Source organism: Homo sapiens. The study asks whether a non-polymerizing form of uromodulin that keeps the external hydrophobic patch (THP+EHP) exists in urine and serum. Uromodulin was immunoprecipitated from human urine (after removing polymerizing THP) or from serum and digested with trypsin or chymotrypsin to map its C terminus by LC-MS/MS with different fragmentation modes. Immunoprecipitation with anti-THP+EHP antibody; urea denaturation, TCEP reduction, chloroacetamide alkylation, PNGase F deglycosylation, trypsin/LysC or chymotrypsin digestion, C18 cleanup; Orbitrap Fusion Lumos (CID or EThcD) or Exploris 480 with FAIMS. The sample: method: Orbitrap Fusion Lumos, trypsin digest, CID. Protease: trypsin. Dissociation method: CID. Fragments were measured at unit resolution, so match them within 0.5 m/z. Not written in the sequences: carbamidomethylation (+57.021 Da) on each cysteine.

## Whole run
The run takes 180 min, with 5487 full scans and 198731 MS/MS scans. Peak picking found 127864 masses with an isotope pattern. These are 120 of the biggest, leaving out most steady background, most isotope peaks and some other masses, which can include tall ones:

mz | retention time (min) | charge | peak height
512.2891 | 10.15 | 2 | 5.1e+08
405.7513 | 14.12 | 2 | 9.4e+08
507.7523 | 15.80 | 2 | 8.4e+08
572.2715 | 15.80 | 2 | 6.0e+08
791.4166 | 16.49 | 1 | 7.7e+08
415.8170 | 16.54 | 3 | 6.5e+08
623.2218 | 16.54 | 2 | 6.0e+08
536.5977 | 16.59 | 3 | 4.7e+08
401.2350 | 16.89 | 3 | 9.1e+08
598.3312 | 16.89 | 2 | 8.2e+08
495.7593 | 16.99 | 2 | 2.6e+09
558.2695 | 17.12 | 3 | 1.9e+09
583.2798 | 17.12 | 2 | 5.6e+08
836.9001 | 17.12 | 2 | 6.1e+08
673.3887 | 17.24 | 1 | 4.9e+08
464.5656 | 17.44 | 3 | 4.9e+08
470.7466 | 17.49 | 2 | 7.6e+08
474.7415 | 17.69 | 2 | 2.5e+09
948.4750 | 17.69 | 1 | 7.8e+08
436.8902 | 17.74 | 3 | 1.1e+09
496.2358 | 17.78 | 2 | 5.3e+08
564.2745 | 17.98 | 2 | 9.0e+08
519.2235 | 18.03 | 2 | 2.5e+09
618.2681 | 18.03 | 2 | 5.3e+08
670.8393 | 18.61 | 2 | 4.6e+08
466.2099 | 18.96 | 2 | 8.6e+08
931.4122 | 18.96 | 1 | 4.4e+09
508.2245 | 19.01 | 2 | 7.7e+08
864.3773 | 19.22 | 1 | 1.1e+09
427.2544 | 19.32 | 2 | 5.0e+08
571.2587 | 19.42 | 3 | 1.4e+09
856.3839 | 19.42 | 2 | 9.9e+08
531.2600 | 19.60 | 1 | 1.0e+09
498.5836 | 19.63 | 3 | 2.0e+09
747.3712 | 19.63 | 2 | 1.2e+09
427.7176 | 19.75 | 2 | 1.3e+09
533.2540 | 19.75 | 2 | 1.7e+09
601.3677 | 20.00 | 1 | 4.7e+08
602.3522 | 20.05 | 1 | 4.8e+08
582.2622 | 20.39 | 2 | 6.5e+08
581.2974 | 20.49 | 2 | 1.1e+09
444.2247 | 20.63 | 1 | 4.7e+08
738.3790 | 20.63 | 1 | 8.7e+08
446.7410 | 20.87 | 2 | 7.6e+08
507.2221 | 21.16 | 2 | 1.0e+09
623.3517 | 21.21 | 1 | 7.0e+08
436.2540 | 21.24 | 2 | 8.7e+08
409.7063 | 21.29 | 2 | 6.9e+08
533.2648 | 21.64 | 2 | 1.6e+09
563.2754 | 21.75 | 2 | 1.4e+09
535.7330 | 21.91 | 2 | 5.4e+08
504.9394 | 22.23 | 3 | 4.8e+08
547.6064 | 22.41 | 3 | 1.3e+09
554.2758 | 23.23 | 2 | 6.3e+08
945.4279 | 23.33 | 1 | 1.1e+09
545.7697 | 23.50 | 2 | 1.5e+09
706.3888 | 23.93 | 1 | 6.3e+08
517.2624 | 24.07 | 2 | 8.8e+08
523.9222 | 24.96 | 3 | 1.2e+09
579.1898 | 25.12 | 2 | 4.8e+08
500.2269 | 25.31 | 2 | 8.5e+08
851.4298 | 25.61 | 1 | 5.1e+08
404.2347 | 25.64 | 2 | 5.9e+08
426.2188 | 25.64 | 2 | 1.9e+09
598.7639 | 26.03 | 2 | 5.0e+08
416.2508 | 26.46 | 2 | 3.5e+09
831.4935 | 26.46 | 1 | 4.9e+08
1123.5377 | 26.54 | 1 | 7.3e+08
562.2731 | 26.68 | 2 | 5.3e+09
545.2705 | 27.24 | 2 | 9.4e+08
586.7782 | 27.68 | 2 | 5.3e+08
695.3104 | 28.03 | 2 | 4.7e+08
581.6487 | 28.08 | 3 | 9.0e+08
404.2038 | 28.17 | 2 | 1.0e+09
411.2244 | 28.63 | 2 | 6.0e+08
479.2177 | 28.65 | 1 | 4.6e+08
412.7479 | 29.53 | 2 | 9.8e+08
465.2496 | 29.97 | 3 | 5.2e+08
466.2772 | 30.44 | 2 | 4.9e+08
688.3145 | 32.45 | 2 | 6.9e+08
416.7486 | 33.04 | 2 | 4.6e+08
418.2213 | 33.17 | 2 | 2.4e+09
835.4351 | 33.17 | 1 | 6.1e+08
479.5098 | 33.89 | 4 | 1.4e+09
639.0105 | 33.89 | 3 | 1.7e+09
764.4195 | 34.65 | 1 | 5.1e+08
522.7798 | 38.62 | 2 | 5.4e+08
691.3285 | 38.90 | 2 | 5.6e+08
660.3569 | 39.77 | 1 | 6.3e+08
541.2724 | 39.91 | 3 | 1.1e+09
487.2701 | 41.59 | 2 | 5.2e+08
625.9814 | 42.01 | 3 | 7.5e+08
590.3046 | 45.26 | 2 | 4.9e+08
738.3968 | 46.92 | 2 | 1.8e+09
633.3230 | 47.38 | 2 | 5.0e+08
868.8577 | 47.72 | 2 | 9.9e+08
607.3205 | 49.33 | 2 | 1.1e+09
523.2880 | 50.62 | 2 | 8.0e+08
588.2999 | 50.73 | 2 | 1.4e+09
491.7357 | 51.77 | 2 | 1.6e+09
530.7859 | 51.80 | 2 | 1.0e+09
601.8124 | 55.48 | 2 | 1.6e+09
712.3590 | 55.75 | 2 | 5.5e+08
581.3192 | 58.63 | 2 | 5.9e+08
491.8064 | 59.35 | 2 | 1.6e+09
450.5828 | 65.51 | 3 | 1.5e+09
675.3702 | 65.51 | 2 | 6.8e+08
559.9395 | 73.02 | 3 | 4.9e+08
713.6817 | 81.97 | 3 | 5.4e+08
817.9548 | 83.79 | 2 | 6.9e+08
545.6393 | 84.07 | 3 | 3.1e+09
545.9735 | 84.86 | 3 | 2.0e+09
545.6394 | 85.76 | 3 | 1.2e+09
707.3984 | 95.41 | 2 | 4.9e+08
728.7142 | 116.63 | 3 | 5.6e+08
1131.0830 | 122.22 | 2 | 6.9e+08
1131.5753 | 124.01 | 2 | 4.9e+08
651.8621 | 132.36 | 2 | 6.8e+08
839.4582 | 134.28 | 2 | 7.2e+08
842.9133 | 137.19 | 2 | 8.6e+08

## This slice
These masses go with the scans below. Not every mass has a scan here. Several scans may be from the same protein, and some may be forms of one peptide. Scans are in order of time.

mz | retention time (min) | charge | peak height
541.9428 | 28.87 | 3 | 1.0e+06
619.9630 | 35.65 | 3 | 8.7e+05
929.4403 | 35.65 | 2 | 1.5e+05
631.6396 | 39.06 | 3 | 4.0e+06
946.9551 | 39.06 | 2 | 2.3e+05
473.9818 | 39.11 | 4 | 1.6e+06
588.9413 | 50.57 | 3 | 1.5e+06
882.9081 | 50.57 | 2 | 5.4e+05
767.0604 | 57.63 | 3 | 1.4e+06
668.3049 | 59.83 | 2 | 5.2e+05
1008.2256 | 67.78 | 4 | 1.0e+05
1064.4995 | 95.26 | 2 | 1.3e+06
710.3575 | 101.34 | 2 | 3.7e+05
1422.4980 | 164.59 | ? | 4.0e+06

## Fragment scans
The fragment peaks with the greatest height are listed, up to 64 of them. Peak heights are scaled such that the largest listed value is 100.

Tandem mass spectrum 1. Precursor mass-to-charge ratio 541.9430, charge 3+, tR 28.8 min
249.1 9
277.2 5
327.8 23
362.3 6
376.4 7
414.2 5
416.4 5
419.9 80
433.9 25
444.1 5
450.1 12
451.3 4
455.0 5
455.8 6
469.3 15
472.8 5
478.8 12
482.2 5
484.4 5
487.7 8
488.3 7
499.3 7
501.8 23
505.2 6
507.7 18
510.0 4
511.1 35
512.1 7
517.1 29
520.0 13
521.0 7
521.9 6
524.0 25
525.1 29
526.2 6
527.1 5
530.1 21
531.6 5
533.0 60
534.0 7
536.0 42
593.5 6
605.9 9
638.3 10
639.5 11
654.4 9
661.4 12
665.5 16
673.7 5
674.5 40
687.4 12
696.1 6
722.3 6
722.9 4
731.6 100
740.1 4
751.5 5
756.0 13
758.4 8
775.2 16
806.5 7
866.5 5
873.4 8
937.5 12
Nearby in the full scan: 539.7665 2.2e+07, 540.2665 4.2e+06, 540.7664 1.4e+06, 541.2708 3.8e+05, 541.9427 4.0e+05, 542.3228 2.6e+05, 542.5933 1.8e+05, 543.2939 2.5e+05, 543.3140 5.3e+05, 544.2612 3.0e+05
Fragment annotation:
ion	m/z
a2	249.1
b2	277.2
b3	414.2
b7^2+	433.9
y13^3+	450.1
b8^2+	469.3
precursor-18^3+	536.0
y12^2+	605.9
b5	638.3
b11^2+	639.5
y13-18^2+	665.5
y13^2+	674.5
y7	687.4
b12^2+	696.1
b13^2+	731.6
b6	751.5
y14^2+	756.0
y8	758.4
b14^2+	775.2
b7	866.5
y9	873.4
b8	937.5
Peptide call: IYHSHIDAPKDIASG (99%)

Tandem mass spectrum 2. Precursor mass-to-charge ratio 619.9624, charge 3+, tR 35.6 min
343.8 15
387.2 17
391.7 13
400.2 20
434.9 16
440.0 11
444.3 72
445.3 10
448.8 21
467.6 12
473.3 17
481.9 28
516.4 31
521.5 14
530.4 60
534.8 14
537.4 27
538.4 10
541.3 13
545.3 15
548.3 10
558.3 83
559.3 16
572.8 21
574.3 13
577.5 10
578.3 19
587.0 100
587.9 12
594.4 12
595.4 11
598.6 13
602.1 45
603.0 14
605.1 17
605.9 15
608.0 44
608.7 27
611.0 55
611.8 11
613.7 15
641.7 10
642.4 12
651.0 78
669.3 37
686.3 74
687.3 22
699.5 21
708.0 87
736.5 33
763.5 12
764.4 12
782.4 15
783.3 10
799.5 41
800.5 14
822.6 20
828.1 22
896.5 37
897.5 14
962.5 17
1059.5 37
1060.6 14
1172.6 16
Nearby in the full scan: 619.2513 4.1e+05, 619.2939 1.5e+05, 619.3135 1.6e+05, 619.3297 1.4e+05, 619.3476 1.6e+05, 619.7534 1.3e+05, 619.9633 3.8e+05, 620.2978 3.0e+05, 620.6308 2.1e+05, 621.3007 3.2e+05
Fragment annotation:
ion	m/z
y6^2+	343.8
y3	387.2
y7^2+	400.2
y4	444.3
b8^2+	448.8
y8^2+	481.9
b9^2+	530.4
y5-17	541.3
y5	558.3
y5 isotope	559.3
b10^2+	587.0
b11^2+	651.0
b6	669.3
y6	686.3
y6 isotope	687.3
b12^2+	708.0
b13^2+	736.5
y7-17	782.4
y7	799.5
y7 isotope	800.5
y14^2+	822.6
b8	896.5
b8 isotope	897.5
y8	962.5
b9	1059.5
b9 isotope	1060.6
b10	1172.6
Peptide call: VDTEHSNIYLQNGPDR (99%)

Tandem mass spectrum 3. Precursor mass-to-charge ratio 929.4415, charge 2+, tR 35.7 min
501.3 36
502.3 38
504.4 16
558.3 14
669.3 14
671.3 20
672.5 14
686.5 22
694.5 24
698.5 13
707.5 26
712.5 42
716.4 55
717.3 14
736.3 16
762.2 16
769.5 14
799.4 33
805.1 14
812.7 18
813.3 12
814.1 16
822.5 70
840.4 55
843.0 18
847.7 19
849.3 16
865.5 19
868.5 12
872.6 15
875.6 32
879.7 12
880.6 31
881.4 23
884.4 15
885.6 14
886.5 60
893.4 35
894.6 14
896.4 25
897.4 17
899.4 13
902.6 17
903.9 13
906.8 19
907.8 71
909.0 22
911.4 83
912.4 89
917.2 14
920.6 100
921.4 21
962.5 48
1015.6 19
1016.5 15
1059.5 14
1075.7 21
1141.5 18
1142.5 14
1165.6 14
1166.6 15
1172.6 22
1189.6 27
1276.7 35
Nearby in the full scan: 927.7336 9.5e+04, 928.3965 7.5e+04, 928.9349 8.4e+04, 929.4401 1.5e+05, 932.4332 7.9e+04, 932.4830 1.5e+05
Same neutral mass as scan 2, at another charge and at about the same time. The peaks in common include scan 2's b8, b9, b10, y5, y6, y7, y8 and y14^2+.
Fragment annotation:
ion	m/z
y5	558.3
b6	669.3
y6	686.5
y12^2+	707.5
y7	799.4
y14^2+	822.5
a8	868.5
b8	896.4
b8 isotope	897.4
precursor-18^2+	920.6
y8	962.5
b9	1059.5
y9	1075.7
b10	1172.6
y10	1189.6
y11	1276.7
Peptide call: VDTEHSNIYLQNGPDR (99%)

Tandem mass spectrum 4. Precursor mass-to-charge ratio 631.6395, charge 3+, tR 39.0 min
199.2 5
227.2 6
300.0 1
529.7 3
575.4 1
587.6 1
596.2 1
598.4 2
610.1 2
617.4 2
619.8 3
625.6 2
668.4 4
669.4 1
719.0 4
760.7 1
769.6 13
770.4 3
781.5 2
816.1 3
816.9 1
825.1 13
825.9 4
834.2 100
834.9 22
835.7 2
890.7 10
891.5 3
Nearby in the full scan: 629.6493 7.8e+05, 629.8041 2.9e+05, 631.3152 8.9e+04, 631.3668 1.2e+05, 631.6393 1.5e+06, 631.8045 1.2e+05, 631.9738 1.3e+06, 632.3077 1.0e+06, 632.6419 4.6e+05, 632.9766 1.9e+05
Fragment annotation:
ion	m/z
a2	199.2
b2	227.2
y11^2+	668.4
y12^2+	719.0
y13^2+	769.6
y14-18^2+	825.1
y14^2+	834.2
y15^2+	890.7
Peptide call: IIETTWDYASDHGEKK (90%)

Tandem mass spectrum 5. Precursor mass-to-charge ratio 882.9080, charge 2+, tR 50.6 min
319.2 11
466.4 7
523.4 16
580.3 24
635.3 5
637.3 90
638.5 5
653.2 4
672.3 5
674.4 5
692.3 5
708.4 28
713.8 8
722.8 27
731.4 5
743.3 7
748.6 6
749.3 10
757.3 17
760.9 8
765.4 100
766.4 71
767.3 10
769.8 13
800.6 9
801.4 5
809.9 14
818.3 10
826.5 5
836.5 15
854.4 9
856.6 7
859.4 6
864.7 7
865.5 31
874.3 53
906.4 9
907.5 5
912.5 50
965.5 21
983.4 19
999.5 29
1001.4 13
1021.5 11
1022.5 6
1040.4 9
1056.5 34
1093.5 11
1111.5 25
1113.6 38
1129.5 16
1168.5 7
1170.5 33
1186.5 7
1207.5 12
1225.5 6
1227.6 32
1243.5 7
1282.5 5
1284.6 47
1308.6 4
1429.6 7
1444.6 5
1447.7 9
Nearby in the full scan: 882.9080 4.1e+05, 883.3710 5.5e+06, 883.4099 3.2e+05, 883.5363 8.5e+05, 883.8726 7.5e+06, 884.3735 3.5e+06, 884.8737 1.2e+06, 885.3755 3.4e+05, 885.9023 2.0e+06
Fragment annotation:
ion	m/z
y6	672.3
y7	743.3
y13-18^2+	760.9
y13^2+	769.8
b14^2+	809.9
y14^2+	826.5
b7	859.4
precursor-18^2+	874.3
y8	906.4
y8 isotope	907.5
y9	1021.5
b9	1093.5
y10	1207.5
y11	1308.6
Peptide call: IIETTWDYASDHGEK (90%)

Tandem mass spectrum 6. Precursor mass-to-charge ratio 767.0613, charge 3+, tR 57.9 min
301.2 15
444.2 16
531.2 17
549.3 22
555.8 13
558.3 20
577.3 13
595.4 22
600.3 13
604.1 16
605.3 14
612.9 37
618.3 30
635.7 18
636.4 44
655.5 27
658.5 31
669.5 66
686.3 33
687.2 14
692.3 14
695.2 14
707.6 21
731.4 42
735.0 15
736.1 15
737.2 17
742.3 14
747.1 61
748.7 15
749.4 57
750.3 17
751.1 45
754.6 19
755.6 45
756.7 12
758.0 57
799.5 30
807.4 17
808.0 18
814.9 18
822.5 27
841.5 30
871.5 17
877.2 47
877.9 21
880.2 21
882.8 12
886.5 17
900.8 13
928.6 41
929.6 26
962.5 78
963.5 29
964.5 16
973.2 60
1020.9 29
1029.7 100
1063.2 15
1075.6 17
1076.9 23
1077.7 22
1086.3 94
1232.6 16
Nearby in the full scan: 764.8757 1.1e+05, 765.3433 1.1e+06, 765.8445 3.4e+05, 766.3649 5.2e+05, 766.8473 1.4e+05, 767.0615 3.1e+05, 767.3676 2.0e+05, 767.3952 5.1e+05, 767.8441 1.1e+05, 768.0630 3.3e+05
Compared with scan 3, the neutral mass is about 441.29 Da heavier. The peaks in common include scan 3's y5, y6, y7, y8, y9, y12^2+ and y14^2+.
Fragment annotation:
ion	m/z
y4	444.2
b10^2+	555.8
y5	558.3
y10^2+	595.4
b11-18^2+	604.1
b11^2+	612.9
b12^2+	669.5
y6	686.3
y6 isotope	687.2
y12^2+	707.6
b13^2+	751.1
y7	799.5
b14^2+	807.4
y14^2+	822.5
y15^2+	880.2
b8	886.5
b16^2+	928.6
y8	962.5
y8 isotope	963.5
y17^2+	973.2
y18^2+	1029.7
b19^2+	1063.2
y9	1075.6
y19^2+	1086.3
Peptide call: KLISVDTEHSNIYLQNGPDR (99%)

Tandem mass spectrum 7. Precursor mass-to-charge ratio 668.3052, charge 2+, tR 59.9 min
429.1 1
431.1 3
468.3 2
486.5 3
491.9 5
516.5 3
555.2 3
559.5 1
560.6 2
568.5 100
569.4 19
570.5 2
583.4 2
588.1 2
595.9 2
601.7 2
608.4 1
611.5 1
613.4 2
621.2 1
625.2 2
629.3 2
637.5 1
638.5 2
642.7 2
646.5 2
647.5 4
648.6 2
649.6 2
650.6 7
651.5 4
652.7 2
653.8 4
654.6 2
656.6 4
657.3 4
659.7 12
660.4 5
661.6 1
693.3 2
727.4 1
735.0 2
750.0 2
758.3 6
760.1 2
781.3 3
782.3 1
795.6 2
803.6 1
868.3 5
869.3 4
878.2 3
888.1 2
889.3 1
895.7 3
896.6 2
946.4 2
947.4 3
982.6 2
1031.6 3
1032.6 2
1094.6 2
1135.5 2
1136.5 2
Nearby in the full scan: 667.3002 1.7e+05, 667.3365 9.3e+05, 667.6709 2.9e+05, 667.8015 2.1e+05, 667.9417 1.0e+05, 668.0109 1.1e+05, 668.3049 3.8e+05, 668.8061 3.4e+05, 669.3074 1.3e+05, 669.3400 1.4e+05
Fragment annotation:
ion	m/z
b5	468.3
b6	555.2
y10^2+	568.5
precursor-18^2+	659.7
y6	781.3
y6 isotope	782.3
y7	868.3
y10	1135.5
y10 isotope	1136.5
Peptide call: SLPGLSMCAEDR (25%)

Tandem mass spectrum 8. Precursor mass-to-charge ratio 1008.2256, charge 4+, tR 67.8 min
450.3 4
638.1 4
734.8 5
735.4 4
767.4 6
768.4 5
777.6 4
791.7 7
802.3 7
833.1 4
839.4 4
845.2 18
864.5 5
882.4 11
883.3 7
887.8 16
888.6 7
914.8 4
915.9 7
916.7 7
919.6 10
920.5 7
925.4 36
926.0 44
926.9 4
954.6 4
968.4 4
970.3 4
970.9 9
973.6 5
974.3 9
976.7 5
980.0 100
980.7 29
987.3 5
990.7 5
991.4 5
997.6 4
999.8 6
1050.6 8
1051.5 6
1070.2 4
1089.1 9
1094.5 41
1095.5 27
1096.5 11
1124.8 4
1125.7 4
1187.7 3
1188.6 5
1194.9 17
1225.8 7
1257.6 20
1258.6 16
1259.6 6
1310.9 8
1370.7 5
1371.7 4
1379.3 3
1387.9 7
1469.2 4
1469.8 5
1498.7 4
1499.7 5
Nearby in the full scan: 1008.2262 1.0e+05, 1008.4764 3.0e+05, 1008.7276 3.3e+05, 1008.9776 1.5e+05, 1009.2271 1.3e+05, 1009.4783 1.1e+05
Fragment annotation:
ion	m/z
y3	450.3
y6	767.4
b21^3+	845.2
y7-18	864.5
y7	882.4
y7 isotope	883.3
b23^3+	887.8
b24^3+	925.4
y8	997.6
b9	1050.6
b9 isotope	1051.5
y9	1094.5
y9 isotope	1095.5
b10	1187.7
y10	1257.6
y10 isotope	1258.6
y11	1370.7
y11 isotope	1371.7
y13	1498.7
Peptide call: NLASRPYTFHSHGITYYKEHEGAIYPDN[+0.9840]TTDFQR (80%)

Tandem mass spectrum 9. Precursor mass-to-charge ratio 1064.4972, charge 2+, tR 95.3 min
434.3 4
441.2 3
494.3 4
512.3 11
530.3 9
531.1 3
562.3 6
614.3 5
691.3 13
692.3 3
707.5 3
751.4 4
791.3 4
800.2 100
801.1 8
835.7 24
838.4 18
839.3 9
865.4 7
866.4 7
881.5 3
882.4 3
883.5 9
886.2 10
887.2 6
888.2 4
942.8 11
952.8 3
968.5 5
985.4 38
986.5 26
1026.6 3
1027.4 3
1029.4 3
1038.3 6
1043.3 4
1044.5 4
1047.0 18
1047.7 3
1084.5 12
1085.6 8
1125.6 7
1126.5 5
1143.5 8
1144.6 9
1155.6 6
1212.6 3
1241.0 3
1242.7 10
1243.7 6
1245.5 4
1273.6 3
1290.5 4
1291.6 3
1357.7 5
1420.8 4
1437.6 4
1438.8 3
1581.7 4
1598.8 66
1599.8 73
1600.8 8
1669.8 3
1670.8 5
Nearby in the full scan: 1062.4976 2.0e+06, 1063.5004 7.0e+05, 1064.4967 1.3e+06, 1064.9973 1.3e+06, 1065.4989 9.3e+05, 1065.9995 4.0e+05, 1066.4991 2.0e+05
Fragment annotation:
ion	m/z
y4	434.3
b4-18	441.2
b5-18	512.3
b5	530.3
b5 isotope	531.1
y5	562.3
y6	691.3
y6 isotope	692.3
y14^2+	751.4
y15^2+	800.2
y16^2+	835.7
y7	838.4
y7 isotope	839.3
y17^2+ or b9	886.2
y18^2+	942.8
y8	985.4
y8 isotope	986.5
y9	1084.5
y9 isotope	1085.6
b12-18	1125.6
b12	1143.5
y10	1155.6
y11	1242.7
y11 isotope	1243.7
b13-17	1273.6
b13	1290.5
b13 isotope	1291.6
y12	1357.7
b14-17	1420.8
b14	1437.6
b14 isotope	1438.8
y15-17	1581.7
y15	1598.8
y15 isotope	1599.8
y16	1669.8
Peptide call: EN[+0.9840]LTAPGSDSAVFFEQGTTR (85%)

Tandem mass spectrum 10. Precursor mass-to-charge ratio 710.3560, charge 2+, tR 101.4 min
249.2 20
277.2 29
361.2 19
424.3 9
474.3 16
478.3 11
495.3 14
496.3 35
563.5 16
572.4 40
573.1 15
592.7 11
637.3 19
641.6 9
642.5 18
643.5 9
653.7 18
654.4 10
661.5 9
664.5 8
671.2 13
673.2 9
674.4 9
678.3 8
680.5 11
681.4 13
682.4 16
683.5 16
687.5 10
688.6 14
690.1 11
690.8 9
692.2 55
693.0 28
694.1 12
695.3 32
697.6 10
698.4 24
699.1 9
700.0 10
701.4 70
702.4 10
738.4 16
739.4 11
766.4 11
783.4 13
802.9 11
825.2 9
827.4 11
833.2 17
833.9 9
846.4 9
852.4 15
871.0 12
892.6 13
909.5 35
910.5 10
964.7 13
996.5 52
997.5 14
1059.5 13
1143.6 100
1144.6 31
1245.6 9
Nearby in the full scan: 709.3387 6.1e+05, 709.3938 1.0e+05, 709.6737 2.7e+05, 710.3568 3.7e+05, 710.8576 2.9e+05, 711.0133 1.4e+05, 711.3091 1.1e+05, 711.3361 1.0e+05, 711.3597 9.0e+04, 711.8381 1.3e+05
Fragment annotation:
ion	m/z
a2	249.2
b2	277.2
y2	361.2
b3	424.3
y3	474.3
y9^2+	572.4
y4	637.3
b6	682.4
precursor-18^2+	701.4
y5	738.4
b7-17	766.4
b7	783.4
y6	852.4
y7	909.5
y7 isotope	910.5
y8	996.5
y8 isotope	997.5
b9	1059.5
y9	1143.6
y9 isotope	1144.6
b10	1245.6
Peptide call: IYFSGNTYLWR (99%)

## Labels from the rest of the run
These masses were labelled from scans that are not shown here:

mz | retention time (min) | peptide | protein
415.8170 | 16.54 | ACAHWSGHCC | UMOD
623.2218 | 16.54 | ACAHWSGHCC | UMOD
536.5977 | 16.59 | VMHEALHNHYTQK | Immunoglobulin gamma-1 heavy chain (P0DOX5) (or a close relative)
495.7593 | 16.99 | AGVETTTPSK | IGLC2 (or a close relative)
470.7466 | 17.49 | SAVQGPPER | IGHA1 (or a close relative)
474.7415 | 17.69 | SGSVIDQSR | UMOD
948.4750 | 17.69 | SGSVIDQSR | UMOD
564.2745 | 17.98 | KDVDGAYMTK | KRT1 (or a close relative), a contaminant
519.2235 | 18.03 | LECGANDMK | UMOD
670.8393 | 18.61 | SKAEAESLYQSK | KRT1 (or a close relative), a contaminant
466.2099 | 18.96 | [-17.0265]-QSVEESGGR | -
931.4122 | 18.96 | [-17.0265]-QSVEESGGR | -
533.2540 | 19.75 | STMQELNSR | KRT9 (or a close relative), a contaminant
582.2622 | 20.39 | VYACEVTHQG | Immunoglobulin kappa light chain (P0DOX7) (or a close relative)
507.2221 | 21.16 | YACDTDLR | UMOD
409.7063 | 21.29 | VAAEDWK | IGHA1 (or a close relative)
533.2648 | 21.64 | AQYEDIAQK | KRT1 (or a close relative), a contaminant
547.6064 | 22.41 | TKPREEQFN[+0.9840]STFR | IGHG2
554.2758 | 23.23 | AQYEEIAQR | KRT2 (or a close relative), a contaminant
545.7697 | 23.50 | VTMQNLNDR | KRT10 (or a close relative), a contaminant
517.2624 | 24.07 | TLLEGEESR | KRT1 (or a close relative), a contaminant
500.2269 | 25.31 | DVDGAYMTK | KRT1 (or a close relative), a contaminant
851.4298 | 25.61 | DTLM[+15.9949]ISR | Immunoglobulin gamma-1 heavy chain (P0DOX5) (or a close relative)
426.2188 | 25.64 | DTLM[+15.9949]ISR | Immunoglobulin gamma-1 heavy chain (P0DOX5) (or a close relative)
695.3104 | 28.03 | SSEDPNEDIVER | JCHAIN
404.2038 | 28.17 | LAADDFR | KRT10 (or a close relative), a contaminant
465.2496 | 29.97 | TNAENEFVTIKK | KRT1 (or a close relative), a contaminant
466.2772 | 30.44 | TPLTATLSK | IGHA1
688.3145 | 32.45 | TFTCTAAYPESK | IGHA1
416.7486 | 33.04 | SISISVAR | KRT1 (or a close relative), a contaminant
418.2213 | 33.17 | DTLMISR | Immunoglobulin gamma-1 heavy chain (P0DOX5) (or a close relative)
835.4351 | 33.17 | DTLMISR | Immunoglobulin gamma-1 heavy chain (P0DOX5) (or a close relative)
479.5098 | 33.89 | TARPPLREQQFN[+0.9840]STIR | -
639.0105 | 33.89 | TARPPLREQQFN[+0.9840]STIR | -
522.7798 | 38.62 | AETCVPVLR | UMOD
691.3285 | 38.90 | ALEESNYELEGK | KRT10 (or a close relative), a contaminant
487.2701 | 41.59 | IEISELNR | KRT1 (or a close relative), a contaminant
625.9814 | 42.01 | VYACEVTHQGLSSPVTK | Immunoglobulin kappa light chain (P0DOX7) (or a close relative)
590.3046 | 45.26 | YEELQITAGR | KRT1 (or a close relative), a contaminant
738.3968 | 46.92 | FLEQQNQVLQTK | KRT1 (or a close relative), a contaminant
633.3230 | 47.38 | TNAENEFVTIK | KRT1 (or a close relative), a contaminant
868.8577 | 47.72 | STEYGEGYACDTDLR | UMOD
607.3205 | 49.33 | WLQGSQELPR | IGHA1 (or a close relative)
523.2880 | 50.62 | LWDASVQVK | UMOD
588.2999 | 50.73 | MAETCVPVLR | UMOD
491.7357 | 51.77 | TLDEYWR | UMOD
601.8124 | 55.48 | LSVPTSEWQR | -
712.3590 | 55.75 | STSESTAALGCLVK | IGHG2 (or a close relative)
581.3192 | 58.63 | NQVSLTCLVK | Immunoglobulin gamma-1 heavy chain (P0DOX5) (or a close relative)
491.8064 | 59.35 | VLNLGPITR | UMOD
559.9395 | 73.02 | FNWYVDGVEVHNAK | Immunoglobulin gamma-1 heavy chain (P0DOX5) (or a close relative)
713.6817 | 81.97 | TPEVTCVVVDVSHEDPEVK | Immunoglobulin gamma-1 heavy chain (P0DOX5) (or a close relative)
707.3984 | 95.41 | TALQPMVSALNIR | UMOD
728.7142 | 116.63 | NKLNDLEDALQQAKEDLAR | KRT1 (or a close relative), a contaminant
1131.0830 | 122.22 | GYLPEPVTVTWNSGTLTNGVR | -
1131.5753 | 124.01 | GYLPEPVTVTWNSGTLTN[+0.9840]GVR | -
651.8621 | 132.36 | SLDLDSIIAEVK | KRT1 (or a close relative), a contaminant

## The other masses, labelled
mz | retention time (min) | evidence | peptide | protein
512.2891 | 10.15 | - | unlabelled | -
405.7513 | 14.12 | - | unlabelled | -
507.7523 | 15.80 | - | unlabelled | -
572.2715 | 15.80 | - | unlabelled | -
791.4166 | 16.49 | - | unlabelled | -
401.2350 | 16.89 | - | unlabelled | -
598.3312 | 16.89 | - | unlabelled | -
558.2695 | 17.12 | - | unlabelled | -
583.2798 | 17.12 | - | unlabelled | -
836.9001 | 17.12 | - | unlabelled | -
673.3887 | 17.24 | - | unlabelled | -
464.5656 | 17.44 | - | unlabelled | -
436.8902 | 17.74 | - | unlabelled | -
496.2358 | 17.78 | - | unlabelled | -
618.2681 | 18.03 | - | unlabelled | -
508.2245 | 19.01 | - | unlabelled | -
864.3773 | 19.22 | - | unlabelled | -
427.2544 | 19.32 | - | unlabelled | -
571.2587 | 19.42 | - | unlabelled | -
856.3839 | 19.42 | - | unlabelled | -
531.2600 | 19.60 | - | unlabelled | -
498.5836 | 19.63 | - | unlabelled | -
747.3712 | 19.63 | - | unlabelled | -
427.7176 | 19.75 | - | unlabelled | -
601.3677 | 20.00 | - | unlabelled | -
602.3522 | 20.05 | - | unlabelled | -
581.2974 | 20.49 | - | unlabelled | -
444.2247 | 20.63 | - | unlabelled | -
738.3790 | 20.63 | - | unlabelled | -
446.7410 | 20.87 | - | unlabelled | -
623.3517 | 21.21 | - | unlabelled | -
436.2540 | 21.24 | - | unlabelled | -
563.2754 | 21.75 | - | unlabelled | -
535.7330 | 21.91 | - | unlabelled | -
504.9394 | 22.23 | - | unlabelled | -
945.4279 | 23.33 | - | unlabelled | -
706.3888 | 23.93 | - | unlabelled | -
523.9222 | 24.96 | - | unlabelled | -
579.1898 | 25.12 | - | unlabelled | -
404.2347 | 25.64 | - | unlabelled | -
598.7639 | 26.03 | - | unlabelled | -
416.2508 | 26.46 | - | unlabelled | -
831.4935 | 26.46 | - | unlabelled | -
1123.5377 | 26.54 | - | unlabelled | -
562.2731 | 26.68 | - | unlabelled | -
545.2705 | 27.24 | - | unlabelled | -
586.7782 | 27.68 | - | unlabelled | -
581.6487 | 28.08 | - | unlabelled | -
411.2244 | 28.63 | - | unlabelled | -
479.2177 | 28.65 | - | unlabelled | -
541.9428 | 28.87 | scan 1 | IYHSHIDAPKDIASG | CP
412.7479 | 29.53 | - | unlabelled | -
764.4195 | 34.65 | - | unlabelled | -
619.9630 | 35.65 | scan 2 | VDTEHSNIYLQNGPDR | CP
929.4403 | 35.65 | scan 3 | VDTEHSNIYLQNGPDR | CP
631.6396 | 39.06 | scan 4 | IIETTWDYASDHGEKK | CP
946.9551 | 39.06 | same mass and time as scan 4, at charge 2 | IIETTWDYASDHGEKK | CP
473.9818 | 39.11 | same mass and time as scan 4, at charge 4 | IIETTWDYASDHGEKK | CP
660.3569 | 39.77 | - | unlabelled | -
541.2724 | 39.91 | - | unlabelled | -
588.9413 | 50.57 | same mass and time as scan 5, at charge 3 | IIETTWDYASDHGEK | CP
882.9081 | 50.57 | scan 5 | IIETTWDYASDHGEK | CP
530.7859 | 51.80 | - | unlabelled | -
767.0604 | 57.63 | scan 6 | KLISVDTEHSNIYLQNGPDR | CP
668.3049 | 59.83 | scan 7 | SLPGLSMCAEDR (only a guess) | CP, if the peptide is right
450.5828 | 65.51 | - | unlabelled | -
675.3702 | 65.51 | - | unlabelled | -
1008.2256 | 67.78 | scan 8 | NLASRPYTFHSHGITYYKEHEGAIYPDN[+0.9840]TTDFQR (uncertain) | CP, if the peptide is right
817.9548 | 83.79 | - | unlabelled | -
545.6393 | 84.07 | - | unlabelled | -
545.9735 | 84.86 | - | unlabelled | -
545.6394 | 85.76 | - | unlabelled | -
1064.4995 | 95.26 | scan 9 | EN[+0.9840]LTAPGSDSAVFFEQGTTR | CP
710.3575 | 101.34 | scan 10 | IYFSGNTYLWR | CP
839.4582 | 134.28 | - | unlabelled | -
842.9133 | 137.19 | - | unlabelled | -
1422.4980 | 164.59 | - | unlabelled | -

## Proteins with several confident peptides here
- Scans 1, 2, 3, 4, 5, 6, 9 and 10: 7 peptides of Ceruloplasmin (CP, P00450). These scans cover residues 28-62, 178-192, 396-415 and 658-668 of its 1065 residues. Scans 7 and 8 may belong here too.